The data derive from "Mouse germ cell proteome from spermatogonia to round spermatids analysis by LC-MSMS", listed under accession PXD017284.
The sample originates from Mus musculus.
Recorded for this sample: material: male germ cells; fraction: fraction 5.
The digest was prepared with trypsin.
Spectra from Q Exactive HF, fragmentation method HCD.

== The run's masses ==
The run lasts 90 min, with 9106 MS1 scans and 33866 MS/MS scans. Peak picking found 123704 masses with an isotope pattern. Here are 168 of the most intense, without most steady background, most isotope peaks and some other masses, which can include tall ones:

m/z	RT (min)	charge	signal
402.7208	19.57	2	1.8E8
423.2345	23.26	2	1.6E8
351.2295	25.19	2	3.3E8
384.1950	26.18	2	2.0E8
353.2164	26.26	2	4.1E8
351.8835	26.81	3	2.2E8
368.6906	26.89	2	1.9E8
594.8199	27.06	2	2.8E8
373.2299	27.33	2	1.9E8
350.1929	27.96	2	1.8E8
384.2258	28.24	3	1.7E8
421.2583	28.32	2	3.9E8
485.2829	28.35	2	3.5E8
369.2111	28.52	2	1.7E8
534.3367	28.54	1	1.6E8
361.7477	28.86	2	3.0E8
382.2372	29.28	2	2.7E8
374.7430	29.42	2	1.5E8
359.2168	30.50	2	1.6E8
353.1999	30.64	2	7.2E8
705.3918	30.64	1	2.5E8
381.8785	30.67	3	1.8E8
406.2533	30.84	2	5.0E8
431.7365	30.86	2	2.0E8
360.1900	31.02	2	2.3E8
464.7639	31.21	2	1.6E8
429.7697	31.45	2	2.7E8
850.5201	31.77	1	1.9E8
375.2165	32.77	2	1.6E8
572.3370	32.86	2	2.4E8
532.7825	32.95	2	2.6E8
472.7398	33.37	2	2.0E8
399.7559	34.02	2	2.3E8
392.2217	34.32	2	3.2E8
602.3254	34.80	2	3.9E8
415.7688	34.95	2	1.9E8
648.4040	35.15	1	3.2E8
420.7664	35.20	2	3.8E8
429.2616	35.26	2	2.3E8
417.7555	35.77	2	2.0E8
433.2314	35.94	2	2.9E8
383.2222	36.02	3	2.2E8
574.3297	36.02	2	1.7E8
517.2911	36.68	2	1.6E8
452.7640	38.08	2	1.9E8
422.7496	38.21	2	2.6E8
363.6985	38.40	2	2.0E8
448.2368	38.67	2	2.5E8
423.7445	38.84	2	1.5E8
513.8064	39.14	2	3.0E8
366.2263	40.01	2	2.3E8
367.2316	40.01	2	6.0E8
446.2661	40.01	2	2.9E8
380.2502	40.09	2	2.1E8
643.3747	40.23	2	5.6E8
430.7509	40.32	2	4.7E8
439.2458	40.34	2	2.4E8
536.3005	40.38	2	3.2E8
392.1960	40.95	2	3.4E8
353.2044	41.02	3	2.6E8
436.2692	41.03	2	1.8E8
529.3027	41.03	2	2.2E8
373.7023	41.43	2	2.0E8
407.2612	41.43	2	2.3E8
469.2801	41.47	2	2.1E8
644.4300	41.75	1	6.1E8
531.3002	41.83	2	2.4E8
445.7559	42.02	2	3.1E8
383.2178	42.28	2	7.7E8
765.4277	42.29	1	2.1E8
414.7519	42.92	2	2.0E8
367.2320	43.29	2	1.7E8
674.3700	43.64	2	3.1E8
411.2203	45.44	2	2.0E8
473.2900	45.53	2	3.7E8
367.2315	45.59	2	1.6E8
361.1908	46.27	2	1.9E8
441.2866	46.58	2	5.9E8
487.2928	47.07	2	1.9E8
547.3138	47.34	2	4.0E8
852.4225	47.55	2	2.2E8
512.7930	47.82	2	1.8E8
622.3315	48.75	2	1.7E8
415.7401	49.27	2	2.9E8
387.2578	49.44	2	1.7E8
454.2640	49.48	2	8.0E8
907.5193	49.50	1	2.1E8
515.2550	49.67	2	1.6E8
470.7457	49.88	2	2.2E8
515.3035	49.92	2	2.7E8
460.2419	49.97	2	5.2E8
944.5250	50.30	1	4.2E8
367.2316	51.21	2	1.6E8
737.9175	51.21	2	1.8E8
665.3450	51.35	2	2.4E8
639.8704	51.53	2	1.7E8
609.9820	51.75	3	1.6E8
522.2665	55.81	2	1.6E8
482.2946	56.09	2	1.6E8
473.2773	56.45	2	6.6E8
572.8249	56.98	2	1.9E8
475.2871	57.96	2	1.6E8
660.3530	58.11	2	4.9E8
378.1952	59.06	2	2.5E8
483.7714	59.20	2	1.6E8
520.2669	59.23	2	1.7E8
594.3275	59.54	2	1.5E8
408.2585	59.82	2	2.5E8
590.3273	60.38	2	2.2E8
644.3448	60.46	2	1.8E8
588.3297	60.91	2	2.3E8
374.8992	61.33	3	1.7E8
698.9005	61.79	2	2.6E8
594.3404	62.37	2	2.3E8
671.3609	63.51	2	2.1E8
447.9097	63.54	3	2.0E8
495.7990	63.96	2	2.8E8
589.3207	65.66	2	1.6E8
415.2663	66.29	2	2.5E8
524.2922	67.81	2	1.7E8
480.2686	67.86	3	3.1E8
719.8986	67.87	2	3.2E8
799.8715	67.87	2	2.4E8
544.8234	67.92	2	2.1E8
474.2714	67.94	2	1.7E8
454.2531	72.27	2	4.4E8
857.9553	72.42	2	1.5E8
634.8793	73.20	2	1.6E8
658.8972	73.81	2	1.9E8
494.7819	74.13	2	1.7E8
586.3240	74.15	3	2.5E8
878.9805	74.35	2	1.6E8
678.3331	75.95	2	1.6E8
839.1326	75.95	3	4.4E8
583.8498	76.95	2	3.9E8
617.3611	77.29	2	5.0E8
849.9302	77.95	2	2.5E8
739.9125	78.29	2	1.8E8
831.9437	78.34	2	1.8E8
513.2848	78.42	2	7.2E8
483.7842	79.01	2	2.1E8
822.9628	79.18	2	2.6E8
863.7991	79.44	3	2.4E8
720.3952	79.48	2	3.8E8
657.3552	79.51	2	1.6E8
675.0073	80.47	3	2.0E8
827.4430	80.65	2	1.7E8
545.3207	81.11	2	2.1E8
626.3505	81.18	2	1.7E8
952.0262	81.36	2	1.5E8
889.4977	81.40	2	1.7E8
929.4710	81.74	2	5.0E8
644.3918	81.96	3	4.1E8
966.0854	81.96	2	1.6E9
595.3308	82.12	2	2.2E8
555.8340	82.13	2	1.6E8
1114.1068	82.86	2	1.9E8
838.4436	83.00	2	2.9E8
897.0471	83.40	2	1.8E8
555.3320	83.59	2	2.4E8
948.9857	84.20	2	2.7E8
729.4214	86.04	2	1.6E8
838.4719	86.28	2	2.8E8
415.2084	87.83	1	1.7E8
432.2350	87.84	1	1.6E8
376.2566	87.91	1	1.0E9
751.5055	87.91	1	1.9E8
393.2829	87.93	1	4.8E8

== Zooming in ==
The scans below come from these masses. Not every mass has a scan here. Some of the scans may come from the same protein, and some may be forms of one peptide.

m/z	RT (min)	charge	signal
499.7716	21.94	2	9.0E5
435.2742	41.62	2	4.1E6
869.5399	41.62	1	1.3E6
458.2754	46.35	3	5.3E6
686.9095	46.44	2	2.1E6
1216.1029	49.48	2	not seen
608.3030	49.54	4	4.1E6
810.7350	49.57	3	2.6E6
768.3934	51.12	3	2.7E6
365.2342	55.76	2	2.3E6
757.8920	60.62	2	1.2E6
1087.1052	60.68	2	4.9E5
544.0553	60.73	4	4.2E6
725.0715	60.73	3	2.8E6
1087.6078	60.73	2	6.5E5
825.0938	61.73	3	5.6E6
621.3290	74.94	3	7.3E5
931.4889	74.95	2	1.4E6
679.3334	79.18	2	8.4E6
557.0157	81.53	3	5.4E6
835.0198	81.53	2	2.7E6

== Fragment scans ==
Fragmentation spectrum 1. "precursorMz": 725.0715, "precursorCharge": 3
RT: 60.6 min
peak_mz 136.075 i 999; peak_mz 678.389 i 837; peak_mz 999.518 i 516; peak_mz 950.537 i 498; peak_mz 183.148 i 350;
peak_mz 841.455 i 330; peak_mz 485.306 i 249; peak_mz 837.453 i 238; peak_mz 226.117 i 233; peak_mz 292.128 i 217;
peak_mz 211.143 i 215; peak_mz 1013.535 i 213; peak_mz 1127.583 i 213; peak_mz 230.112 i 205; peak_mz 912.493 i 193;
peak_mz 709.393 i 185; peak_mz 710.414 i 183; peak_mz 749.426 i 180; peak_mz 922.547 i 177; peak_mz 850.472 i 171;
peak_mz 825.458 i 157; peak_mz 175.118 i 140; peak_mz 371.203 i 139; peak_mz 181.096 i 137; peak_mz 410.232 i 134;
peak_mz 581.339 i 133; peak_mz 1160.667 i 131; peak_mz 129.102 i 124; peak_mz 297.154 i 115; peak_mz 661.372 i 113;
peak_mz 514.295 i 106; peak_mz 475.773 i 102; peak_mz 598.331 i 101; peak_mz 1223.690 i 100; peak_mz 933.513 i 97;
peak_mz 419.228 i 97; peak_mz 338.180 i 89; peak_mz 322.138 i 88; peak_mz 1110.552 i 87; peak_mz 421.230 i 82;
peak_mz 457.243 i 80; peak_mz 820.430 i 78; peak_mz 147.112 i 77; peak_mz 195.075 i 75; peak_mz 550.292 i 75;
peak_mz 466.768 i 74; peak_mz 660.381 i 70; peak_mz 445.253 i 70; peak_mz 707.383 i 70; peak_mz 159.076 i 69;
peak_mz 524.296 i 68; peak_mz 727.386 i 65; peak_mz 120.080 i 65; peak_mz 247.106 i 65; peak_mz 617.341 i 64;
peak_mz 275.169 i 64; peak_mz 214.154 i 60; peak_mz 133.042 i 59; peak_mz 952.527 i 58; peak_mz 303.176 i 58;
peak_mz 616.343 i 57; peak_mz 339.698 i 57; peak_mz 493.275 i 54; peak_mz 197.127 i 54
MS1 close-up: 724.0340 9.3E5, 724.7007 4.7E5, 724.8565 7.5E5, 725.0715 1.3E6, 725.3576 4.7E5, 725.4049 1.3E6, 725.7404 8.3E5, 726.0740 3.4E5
What each peak is: Imm-Y at 136.075, y6 at 678.389, b8 at 950.537, internal LP-CO at 183.148, b7 at 837.453, internal LP at 211.143, y9 at 1013.535, b6 at 709.393, y7 at 749.426, a8 at 922.547, y8 at 850.472, y3 at 371.203, y5 at 581.339, b10 at 1160.667, y1-H2O at 129.102, y6-NH3 at 661.372, b8++ at 475.773, b8-NH3 at 933.513, b7++ at 419.228, b7-NH3 at 820.430, y1 at 147.112, b8-H2O++ at 466.768, y6-H2O at 660.381, internal PPLH at 445.253, b9++ at 524.296, a2 at 214.154, y6++ at 339.698
Assignment: QLVRPDQLPIYTAPPLHSK
Match confidence: near certain
Protein: MICOS complex subunit Mic27 (Apool, Q78IK4)
Further peaks fit a co-eluting peptide: SAYQSSVQFLYR [z=2] - b2 at 159.076, y1 at 175.118, b3 at 322.138, y2 at 338.180, y4 at 598.331, y6 at 825.458, y7 at 912.493, y8 at 999.518, y9 at 1127.583

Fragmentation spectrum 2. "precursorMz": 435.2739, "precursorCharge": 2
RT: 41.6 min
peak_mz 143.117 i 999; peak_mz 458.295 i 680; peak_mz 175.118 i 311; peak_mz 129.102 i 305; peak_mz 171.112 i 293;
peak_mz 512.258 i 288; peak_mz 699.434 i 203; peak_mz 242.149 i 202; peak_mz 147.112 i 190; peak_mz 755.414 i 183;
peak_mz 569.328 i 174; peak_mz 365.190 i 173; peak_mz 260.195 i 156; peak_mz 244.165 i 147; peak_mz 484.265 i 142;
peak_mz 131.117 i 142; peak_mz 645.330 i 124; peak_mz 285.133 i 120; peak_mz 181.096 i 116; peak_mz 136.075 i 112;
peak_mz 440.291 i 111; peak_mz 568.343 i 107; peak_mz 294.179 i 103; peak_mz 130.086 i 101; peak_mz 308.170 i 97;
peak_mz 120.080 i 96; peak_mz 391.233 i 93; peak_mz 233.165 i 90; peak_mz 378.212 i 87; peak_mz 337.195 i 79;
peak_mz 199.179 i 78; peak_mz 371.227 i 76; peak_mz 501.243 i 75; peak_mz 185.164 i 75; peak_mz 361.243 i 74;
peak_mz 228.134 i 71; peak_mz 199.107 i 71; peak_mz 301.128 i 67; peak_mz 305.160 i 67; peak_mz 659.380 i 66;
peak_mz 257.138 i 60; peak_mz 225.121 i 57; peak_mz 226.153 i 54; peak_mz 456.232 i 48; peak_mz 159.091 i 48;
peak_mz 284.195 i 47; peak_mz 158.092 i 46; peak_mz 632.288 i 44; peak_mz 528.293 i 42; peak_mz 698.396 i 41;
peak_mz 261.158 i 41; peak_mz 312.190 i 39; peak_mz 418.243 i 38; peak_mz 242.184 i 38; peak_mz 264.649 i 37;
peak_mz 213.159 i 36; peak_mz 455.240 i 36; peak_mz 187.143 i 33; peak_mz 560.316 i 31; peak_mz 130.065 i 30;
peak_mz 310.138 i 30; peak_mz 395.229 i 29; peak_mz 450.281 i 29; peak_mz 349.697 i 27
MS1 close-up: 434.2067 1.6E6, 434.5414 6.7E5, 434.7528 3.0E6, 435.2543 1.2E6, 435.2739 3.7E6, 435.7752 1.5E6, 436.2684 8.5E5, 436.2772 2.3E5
What each peak is: a2 at 143.117, y4 at 458.295, y1-H2O at 129.102, b2 at 171.112, y6 at 699.434, internal LQ at 242.149, y1 at 147.112, y5-NH3 at 569.328, y2 at 260.195, internal PT-H2O at 181.096, y5-H2O at 568.343, internal PTL-H2O at 294.179, y1-NH3 at 130.086, y3 at 361.243, internal PT at 199.107, b3 at 284.195, internal PTL at 312.190, y2-H2O at 242.184, b4-NH3 at 395.229
Assignment: GILQPTLK
Match confidence: near certain
Protein: Phosphatidate cytidylyltransferase 1 (Cds1, P98191)
Further peaks fit a co-eluting peptide: LGGLHFPK [z=2] - b3 at 228.134, y2 at 244.165, y3 at 391.233, y4 at 528.293, y6 at 698.396, y7 at 755.414

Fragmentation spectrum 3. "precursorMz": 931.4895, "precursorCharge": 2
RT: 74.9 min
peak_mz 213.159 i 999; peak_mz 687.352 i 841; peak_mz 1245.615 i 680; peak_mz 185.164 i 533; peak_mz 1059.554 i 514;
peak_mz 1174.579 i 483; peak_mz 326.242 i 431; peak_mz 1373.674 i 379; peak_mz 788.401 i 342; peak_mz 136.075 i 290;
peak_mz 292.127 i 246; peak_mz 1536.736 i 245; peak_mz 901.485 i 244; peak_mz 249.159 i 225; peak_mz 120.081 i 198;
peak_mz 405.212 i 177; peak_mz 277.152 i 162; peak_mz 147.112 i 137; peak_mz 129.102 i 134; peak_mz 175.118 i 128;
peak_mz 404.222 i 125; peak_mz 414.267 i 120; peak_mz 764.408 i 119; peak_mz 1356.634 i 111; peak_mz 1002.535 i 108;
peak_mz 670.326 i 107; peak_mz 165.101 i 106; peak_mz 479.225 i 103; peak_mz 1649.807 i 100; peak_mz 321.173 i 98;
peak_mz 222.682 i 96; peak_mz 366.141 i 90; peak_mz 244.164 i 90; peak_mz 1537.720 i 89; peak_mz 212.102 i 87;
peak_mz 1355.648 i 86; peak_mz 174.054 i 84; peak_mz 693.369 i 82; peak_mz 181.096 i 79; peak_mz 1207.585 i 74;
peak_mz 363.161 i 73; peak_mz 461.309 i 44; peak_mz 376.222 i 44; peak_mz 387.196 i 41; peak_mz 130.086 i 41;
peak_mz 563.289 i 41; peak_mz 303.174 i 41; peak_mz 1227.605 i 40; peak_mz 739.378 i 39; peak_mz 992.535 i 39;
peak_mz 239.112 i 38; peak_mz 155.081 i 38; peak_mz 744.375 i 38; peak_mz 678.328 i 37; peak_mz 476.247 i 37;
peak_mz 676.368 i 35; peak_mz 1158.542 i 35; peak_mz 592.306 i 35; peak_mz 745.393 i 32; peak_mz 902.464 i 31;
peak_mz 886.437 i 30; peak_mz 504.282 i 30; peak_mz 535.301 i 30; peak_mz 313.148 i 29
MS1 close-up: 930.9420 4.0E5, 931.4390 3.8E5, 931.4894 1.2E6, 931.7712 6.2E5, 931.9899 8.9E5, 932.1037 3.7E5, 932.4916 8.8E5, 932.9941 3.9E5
What each peak is: b2 at 213.159, y5 at 687.352, y11 at 1245.615, a2 at 185.164, y9 at 1059.554, y10 at 1174.579, b3 at 326.242, y12 at 1373.674, y6 at 788.401, Imm-Y at 136.075, internal YQ at 292.127, y13 at 1536.736, y7 at 901.485, internal LY-CO at 249.159, internal LYQ at 405.212, internal LY at 277.152, y1 at 175.118, y3 at 404.222, y12-NH3 at 1356.634, y8 at 1002.535, y5-NH3 at 670.326, y14 at 1649.807, internal YQA at 363.161, internal VLY at 376.222, y3-NH3 at 387.196, y2 at 303.174, y11-H2O at 1227.605, y12-H2O++ at 678.328, internal LYQA at 476.247, internal VLYQ at 504.282
Assignment: IVLYQADGTLTPWTQR
Match confidence: near certain
Protein: Patatin-like phospholipase domain-containing protein 7 (Pnpla7, A2AJ88)

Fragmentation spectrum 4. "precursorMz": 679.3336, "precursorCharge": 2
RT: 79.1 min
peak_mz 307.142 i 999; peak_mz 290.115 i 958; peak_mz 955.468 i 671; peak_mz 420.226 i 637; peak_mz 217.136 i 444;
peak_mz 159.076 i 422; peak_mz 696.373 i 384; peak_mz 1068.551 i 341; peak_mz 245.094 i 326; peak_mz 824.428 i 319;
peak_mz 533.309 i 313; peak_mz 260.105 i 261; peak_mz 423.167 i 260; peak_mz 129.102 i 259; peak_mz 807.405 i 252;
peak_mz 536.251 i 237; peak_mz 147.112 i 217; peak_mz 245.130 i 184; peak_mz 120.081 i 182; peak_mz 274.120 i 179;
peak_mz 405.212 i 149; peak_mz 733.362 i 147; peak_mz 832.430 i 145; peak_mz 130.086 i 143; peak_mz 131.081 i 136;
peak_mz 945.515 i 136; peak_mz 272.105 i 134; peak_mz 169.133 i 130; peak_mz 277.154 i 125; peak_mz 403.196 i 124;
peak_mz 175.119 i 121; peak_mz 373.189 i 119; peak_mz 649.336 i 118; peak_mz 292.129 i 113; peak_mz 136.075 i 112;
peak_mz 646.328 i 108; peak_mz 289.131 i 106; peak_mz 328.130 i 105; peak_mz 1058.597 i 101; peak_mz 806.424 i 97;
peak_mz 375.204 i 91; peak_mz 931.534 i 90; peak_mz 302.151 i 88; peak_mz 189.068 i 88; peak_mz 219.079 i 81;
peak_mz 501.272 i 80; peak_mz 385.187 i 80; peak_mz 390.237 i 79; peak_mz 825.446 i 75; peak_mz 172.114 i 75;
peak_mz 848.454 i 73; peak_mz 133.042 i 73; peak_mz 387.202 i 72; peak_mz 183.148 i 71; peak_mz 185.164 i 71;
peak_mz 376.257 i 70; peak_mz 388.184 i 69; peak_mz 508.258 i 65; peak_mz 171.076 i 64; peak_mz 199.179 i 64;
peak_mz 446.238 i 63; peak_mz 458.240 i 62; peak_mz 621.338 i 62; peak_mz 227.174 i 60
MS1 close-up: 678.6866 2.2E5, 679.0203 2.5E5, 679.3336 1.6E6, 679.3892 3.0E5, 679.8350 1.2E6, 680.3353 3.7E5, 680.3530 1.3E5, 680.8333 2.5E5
What each peak is: y2 at 307.142, b3 at 290.115, y7 at 955.468, y3 at 420.226, internal ML-CO at 217.136, b2 at 159.076, y5 at 696.373, y8 at 1068.551, y6 at 824.428, y4 at 533.309, internal MQ at 260.105, internal MQY at 423.167, y1-H2O at 129.102, y6-NH3 at 807.405, internal LMQY at 536.251, y1 at 147.112, internal ML at 245.130, internal LC(+57.02) at 274.120, internal QYL at 405.212, y1-NH3 at 130.086, a2 at 131.081, b3-H2O at 272.105, internal YL at 277.154, b4 at 403.196, internal LMQ at 373.189, internal QY at 292.129, Imm-Y at 136.075, y2-H2O at 289.131, a4 at 375.204, internal GML at 302.151, internal GM at 189.068, b4-H2O at 385.187, internal YLL at 390.237, Imm-C(cam) at 133.042, internal LLC(+57.02) at 387.202, internal LL-CO at 199.179, internal LL at 227.174
Assignment: TGMLMQYLLC(+57.02)K
Match confidence: near certain
Protein: Melanoma-associated antigen B4 (Mageb4, A2A9R3)

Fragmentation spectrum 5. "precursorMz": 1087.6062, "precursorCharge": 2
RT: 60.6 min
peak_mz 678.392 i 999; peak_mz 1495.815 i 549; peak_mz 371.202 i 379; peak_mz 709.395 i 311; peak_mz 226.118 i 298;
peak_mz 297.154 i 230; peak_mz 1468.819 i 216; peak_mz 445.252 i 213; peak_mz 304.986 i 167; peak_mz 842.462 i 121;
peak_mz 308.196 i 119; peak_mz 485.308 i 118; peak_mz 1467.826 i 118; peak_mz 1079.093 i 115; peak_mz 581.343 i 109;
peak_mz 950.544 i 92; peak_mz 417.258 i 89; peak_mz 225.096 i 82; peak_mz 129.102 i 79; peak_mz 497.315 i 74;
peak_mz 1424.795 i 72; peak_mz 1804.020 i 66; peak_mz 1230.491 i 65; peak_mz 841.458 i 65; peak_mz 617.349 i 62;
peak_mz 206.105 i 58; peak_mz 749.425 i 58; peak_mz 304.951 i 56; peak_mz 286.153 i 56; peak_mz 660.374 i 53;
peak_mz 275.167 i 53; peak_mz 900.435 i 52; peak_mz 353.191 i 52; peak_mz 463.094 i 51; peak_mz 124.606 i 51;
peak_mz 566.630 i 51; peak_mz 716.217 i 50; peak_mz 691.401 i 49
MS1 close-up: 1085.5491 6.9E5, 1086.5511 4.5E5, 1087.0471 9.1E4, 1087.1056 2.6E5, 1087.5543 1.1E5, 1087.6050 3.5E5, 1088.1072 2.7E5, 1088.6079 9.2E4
What each peak is: y6 at 678.392, b13 at 1495.815, y3 at 371.202, b6 at 709.395, a13 iso1 at 1468.819, internal PPLH at 445.252, internal PPL at 308.196, a13 at 1467.826, y5 at 581.343, b8 at 950.544, internal HS at 225.096, y1-H2O at 129.102, b4 at 497.315, b12 at 1424.795, y7 at 749.425, y6-H2O at 660.374, y3-H2O at 353.191, b6-H2O at 691.401
Assignment: QLVRPDQLPIYTAPPLHSK isolated at M+1
Match confidence: very likely
Protein: MICOS complex subunit Mic27 (Apool, Q78IK4)

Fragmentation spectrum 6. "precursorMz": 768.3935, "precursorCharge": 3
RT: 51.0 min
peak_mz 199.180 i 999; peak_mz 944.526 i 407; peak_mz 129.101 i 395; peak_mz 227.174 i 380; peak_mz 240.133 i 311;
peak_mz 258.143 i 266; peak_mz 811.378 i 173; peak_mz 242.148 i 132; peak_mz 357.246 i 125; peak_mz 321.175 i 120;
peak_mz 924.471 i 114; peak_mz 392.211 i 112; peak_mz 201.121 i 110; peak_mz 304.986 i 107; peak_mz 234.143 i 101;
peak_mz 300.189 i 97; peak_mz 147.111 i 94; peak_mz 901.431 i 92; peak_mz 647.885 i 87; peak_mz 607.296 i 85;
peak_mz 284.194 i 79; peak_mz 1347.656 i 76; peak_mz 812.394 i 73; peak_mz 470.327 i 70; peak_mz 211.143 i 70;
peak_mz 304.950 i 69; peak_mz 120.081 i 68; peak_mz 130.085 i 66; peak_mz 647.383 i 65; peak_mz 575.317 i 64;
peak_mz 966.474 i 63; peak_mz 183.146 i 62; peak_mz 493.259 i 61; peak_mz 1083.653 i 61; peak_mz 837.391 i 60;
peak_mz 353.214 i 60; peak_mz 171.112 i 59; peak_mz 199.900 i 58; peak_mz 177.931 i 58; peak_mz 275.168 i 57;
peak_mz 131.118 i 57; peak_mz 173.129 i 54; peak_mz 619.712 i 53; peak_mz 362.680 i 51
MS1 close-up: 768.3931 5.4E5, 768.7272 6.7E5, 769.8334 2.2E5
What each peak is: a2 at 199.180, y1-H2O at 129.101, b2 at 227.174, internal LGS-H2O at 240.133, internal LGS at 258.143, internal LQ at 242.148, y3 at 321.175, y9 at 924.471, y4 at 392.211, internal SL at 201.121, y2 at 234.143, y1 at 147.111, y6 at 607.296, b3 at 284.194, y13 at 1347.656, Imm-F at 120.081, y1-NH3 at 130.085, y19++ at 966.474, y5 at 493.259, y17-NH3++ at 837.391, b4-H2O at 353.214, internal LG at 171.112, internal SL-CO at 173.129
Assignment: ILGSLQQGSATGHQLGFNTASSK isolated at M+1
Match confidence: near certain
Protein: Patatin-like phospholipase domain-containing protein 7 (Pnpla7, A2AJ88)

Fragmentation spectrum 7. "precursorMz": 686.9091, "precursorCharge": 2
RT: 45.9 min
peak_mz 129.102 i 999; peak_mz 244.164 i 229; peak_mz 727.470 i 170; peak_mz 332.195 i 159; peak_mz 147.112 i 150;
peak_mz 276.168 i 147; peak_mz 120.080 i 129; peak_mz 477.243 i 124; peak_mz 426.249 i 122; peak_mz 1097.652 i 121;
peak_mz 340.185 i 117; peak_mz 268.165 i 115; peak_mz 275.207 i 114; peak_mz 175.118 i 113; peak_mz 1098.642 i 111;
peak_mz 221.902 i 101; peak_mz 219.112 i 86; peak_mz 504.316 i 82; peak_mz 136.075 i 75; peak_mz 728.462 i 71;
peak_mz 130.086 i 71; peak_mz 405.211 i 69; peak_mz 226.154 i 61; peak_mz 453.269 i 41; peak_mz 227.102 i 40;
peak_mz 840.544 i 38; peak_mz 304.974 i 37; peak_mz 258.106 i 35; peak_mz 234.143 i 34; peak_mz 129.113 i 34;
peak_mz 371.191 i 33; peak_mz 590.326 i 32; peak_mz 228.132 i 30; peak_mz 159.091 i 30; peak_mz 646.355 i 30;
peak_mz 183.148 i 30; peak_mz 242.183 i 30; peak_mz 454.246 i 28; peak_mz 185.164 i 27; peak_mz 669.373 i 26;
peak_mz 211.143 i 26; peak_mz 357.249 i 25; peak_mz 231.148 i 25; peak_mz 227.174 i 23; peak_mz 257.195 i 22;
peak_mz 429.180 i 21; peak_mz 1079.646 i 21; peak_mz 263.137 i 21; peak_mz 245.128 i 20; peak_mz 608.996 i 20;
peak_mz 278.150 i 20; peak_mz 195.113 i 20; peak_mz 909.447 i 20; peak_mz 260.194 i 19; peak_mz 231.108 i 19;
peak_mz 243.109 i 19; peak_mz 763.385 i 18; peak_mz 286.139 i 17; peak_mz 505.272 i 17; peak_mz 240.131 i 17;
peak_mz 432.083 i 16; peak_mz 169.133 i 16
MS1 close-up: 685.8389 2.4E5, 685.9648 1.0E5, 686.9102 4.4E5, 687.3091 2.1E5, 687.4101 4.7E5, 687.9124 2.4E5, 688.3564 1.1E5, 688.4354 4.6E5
What each peak is: y1-H2O at 129.102, y6 at 727.470, y1 at 147.112, b2 at 276.168, Imm-F at 120.080, y9 at 1097.652, internal LPE at 340.185, y2 at 275.207, y1-NH3 at 130.086, b3 at 405.211, internal LPEI at 453.269, y7 at 840.544, internal EQL at 371.191, b5 at 646.355, y2-H2O at 257.195, y9-H2O at 1079.646
Assignment: FKEQLPEILKK
Match confidence: near certain
Protein: Melanoma-associated antigen B4 (Mageb4, A2A9R3)

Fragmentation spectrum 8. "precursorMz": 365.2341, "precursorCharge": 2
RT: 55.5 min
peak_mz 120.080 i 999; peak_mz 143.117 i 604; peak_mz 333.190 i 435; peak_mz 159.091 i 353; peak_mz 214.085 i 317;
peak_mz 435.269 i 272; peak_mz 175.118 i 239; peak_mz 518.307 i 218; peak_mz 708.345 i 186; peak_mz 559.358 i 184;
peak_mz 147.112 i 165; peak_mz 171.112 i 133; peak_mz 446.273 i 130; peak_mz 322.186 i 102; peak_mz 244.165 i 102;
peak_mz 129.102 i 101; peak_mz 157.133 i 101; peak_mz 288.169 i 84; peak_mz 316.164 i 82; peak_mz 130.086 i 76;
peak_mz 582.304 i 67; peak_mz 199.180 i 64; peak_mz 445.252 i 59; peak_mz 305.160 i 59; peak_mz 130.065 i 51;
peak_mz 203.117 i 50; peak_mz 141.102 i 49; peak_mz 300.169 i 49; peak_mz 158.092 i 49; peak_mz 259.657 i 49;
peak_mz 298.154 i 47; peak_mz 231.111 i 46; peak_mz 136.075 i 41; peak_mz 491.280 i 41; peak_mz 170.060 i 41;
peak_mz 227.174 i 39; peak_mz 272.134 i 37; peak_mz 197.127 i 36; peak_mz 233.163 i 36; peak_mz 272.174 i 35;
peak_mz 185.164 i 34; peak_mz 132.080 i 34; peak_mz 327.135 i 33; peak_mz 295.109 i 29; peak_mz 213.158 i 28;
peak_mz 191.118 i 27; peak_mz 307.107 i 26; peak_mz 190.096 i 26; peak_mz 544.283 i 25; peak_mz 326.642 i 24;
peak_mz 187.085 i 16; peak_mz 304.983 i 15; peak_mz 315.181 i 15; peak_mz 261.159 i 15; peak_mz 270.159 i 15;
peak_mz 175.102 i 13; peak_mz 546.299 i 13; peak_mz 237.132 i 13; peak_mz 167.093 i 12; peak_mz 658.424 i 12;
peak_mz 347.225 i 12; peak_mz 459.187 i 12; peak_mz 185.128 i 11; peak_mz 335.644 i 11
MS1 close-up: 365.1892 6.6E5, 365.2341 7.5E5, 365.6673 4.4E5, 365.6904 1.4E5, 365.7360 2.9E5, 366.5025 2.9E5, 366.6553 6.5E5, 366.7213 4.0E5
What each peak is: no assignments
Assignment: unidentified

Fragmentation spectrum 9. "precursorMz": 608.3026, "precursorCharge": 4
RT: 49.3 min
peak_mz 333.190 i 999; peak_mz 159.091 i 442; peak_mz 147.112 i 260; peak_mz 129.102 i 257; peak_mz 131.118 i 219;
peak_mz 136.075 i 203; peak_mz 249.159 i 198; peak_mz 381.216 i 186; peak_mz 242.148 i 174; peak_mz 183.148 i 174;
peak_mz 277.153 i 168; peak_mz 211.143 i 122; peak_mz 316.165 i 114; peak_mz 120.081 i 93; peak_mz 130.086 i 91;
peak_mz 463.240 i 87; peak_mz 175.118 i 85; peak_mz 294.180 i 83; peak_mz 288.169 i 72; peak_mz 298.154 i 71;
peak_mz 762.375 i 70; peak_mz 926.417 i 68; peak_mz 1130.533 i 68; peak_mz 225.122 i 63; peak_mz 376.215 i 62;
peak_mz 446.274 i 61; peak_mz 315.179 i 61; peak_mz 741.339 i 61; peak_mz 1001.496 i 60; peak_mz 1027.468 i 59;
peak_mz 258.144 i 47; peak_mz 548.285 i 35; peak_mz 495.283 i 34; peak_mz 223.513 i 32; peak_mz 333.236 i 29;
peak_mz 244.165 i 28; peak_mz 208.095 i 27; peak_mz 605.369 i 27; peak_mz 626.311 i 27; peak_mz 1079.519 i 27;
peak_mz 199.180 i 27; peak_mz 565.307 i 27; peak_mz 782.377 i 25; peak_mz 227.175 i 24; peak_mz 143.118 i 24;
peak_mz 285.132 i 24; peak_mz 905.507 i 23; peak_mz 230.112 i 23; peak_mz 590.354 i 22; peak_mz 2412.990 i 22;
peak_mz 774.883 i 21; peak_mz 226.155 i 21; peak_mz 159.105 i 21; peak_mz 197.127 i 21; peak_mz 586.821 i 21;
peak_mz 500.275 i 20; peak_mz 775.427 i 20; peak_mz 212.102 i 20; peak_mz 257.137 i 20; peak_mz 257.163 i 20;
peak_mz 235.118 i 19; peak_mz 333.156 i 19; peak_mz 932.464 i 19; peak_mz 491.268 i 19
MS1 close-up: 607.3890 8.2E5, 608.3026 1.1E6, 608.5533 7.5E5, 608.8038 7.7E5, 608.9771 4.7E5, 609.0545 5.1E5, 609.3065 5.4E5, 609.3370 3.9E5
What each peak is: y1 at 147.112, y1-H2O at 129.102, Imm-Y at 136.075, b2 at 242.148, y1-NH3 at 130.086, y8 at 926.417, b2-NH3 at 225.122, y3 at 376.215, y6 at 741.339, y9 at 1027.468, y2-NH3 at 258.144, y5 at 626.311
Assignment: LQPLLNHLSHSYTGQDYSTQK
Match confidence: very likely
Protein: DNA primase large subunit (Prim2, P33610)

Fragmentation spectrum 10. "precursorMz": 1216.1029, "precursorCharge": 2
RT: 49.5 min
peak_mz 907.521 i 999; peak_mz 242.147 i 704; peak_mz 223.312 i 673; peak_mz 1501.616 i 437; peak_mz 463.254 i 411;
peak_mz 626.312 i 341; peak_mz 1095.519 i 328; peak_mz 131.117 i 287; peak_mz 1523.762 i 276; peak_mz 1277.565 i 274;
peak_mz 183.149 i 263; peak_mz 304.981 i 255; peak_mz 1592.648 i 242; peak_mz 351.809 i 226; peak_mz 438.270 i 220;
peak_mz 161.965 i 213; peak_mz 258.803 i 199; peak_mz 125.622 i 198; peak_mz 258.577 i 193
What each peak is: b2 at 242.147, y4 at 463.254, y5 at 626.312, y11 at 1277.565, internal PLLN at 438.270
Assignment: LQPLLNHLSHSYTGQDYSTQK isolated at M+1
Match confidence: toss-up
Protein: DNA primase large subunit (Prim2, P33610), if the peptide is right

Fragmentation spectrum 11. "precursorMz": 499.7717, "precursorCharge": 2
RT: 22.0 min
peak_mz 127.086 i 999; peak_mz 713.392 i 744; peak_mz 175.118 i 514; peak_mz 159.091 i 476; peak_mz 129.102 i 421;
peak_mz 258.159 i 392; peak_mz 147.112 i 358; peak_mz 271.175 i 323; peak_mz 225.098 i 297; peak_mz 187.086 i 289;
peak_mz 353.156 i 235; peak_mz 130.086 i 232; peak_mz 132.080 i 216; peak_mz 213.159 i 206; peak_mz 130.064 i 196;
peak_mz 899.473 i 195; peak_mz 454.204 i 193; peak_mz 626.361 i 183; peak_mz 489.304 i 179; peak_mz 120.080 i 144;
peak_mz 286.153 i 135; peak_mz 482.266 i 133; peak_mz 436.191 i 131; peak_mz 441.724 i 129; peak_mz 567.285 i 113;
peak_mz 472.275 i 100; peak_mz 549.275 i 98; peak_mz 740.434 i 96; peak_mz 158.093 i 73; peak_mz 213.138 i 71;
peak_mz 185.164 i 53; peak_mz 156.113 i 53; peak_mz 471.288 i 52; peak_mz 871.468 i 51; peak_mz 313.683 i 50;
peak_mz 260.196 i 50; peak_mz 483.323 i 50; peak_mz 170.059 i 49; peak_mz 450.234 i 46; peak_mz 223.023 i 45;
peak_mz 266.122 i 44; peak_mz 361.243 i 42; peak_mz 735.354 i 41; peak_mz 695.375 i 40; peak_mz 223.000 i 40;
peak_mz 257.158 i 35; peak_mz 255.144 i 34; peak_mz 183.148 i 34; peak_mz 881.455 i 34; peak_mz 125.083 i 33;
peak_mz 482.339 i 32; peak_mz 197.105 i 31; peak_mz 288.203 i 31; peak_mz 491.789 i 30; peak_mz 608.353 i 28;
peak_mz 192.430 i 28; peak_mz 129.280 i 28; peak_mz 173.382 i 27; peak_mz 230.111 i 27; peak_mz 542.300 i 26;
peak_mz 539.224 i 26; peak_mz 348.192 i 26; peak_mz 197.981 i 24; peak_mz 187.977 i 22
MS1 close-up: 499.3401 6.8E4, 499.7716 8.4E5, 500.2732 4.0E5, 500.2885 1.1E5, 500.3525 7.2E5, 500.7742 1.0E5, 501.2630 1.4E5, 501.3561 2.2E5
What each peak is: y6 at 713.392, Imm-W at 159.091, y1-H2O at 129.102, a2 at 258.159, y1 at 147.112, internal SHQ at 353.156, y1-NH3 at 130.086, y7 at 899.473, internal SHQT at 454.204, y5 at 626.361, y4 at 489.304, b2 at 286.153, y7-NH3++ at 441.724, y4-NH3 at 472.275, y4-H2O at 471.288, y5++ at 313.683, y2 at 260.196, y7++ at 450.234, y3 at 361.243, y6-H2O at 695.375, y7-H2O at 881.455, y5-H2O at 608.353, y6-H2O++ at 348.192
Assignment: VWSHQTLK
Match confidence: near certain
Protein: E3 ubiquitin-protein ligase Itchy (Itch, Q8C863)

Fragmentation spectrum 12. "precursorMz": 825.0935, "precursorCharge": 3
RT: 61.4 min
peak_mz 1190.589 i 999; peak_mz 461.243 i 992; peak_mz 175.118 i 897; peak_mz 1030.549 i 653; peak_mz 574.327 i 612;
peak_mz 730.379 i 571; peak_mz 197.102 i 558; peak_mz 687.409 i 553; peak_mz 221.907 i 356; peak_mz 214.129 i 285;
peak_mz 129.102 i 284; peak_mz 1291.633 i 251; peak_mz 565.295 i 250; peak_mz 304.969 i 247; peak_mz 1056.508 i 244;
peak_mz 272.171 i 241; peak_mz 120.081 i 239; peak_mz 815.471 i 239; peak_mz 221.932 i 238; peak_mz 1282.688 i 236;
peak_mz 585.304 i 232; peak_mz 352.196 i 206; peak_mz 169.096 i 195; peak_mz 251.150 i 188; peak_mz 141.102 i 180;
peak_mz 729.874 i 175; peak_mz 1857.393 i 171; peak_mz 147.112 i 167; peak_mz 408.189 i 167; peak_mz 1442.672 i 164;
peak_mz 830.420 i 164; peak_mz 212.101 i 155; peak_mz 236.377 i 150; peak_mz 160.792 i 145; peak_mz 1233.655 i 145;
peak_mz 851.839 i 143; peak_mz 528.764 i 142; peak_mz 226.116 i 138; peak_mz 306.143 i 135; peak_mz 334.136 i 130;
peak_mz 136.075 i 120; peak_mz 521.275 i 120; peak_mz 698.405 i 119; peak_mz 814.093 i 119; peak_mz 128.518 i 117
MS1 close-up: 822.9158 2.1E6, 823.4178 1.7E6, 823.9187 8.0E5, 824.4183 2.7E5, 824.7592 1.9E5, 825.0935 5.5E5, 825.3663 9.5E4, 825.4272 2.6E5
What each peak is: y10 at 1190.589, y4 at 461.243, y1 at 175.118, y9 at 1030.549, y5 at 574.327, b2-NH3 at 197.102, y6 at 687.409, b2 at 214.129, b12 at 1056.508, y7 at 815.471, b14 at 1282.688, b13++ at 585.304, b10 at 830.420, internal GPG at 212.101, b12++ at 528.764
Assignment: GRPGPGPGPGPELIC(+57.02)SQQLLGTQR isolated at M+1
Match confidence: very likely
Protein: Cohesin subunit SA-3 (Stag3, O70576)

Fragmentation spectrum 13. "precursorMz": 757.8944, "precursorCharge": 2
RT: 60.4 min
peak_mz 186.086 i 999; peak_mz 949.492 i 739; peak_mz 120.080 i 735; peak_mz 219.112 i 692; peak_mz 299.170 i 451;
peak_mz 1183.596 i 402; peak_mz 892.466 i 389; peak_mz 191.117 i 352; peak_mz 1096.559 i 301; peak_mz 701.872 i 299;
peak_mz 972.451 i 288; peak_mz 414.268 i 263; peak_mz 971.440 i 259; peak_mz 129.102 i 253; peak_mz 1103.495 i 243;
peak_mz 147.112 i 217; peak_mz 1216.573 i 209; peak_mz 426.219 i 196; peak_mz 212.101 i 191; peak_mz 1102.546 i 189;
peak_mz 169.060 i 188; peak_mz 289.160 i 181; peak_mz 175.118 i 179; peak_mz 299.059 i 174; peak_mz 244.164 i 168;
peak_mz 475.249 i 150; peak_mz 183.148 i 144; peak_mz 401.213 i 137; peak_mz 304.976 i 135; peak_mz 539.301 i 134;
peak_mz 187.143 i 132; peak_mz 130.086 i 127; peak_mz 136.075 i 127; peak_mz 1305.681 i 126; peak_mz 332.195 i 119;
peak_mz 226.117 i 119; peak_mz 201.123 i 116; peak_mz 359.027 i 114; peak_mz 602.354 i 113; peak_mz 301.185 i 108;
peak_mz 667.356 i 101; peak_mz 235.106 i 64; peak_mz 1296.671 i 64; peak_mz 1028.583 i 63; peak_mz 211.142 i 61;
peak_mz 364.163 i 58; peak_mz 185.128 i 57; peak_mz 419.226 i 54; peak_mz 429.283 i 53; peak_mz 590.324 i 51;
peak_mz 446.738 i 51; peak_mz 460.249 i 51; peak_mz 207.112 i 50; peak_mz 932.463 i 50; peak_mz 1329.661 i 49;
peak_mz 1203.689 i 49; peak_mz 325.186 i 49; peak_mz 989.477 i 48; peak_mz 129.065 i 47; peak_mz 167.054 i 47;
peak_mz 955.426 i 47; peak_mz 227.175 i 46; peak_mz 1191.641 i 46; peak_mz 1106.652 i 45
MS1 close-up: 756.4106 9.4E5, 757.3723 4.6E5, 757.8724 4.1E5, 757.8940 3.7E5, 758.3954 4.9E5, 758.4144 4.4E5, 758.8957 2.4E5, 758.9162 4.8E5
What each peak is: y8 at 949.492, Imm-F at 120.080, b2 at 219.112, y10 at 1183.596, y7 at 892.466, a2 at 191.117, y9 at 1096.559, y3 at 426.219, y2 at 289.160, y1 at 175.118, y8++ at 475.249, b4-H2O at 401.213, y4 at 539.301, b3 at 332.195, internal PQ at 226.117, internal LS at 201.123, y5 at 667.356, internal SF at 235.106, y11 at 1296.671, internal AL at 185.128, b4 at 419.226, y7++ at 446.738, internal SF-CO at 207.112, y8-NH3 at 932.463
Assignment: FALSFGPQQLHNR
Match confidence: near certain
Protein: Cohesin subunit SA-3 (Stag3, O70576)

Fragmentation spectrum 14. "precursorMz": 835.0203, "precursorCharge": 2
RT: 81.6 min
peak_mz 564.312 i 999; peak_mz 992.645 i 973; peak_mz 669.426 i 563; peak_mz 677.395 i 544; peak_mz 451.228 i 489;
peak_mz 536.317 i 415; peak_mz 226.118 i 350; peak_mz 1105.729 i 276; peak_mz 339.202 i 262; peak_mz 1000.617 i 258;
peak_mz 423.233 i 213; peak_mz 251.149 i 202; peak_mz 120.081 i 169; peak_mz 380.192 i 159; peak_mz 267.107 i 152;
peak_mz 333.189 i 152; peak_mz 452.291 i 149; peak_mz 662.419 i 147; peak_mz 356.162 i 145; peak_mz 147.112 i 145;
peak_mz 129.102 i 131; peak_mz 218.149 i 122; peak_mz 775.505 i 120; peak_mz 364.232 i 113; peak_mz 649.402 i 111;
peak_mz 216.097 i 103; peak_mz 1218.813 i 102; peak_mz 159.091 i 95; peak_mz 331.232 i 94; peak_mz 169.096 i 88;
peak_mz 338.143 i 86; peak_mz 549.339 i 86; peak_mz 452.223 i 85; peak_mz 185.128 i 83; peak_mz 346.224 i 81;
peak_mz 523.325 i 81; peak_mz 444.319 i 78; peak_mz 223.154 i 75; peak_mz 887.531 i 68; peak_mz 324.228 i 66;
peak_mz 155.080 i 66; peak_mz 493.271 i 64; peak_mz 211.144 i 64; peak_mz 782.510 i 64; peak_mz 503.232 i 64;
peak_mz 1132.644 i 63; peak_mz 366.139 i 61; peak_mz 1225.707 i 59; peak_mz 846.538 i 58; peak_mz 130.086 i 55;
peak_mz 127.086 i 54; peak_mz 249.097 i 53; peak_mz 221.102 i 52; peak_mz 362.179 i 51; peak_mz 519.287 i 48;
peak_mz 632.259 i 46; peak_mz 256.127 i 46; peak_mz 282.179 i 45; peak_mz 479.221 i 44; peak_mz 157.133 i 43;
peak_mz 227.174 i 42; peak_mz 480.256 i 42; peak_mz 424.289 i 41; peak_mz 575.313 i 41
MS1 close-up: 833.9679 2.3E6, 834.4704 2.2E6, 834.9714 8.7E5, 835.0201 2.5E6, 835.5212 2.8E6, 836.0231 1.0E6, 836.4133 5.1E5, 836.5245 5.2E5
What each peak is: b5 at 564.312, y9 at 992.645, y6 at 669.426, b6 at 677.395, b4 at 451.228, a5 at 536.317, internal PQ at 226.118, y10 at 1105.729, internal LPQ at 339.202, b9 at 1000.617, a4 at 423.233, internal HL at 251.149, internal EHL at 380.192, internal EH at 267.107, internal PLLPQL at 662.419, y1 at 147.112, y1-H2O at 129.102, y2 at 218.149, internal HLI at 364.232, a6 at 649.402, y11 at 1218.813, y3 at 331.232, internal AEH at 338.143, b10++ at 549.339, b2 at 185.128, internal PQLLA at 523.325, y4 at 444.319, internal HL-CO at 223.154, b8 at 887.531, internal LIP at 324.228, internal EHLI at 493.271, internal IP at 211.144, y7 at 782.510, y1-NH3 at 130.086, internal EH-H2O at 249.097, internal EHL-H2O at 362.179, a2 at 157.133, internal LI at 227.174
Assignment: LAEHLIPLLPQLLAK
Match confidence: near certain
Protein: Cohesin subunit SA-3 (Stag3, O70576)

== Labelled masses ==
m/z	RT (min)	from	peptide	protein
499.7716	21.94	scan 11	VWSHQTLK	Itch
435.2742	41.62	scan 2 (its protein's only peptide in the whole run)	GILQPTLK	Cds1 (rests on one peptide)
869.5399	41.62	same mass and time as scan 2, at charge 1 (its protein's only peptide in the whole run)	GILQPTLK	Cds1 (rests on one peptide)
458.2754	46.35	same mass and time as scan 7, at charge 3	FKEQLPEILKK	Mageb4
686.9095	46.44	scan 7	FKEQLPEILKK	Mageb4
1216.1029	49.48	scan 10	LQPLLNHLSHSYTGQDYSTQK isolated at M+1 (uncertain)	Prim2, if the peptide is right
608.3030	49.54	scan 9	LQPLLNHLSHSYTGQDYSTQK	Prim2
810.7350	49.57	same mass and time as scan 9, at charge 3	LQPLLNHLSHSYTGQDYSTQK	Prim2
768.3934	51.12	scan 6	ILGSLQQGSATGHQLGFNTASSK isolated at M+1	Pnpla7
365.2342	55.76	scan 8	no label	-
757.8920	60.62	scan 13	FALSFGPQQLHNR	Stag3
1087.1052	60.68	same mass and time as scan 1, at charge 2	QLVRPDQLPIYTAPPLHSK	Apool
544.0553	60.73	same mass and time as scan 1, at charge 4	QLVRPDQLPIYTAPPLHSK	Apool
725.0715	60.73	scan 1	QLVRPDQLPIYTAPPLHSK	Apool
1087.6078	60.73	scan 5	QLVRPDQLPIYTAPPLHSK isolated at M+1	Apool
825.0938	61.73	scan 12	GRPGPGPGPGPELIC(+57.02)SQQLLGTQR isolated at M+1	Stag3
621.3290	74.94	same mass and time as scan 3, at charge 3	IVLYQADGTLTPWTQR	Pnpla7
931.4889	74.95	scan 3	IVLYQADGTLTPWTQR	Pnpla7
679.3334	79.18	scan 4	TGMLMQYLLC(+57.02)K	Mageb4
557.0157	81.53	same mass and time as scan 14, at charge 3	LAEHLIPLLPQLLAK	Stag3
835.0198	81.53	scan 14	LAEHLIPLLPQLLAK	Stag3

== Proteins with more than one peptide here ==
- Scans 3 and 6: 2 peptides of Patatin-like phospholipase domain-containing protein 7 (Pnpla7, A2AJ88). These scans cover residues 719-741 and 820-835 of its 1352 residues.
- Scans 4 and 7: 2 peptides of Melanoma-associated antigen B4 (Mageb4, A2A9R3). These scans cover residues 115-125 and 145-155 of its 556 residues.
- Scans 12, 13 and 14: 3 peptides of Cohesin subunit SA-3 (Stag3, O70576). These scans cover residues 591-605, 978-990 and 1141-1164 of its 1240 residues.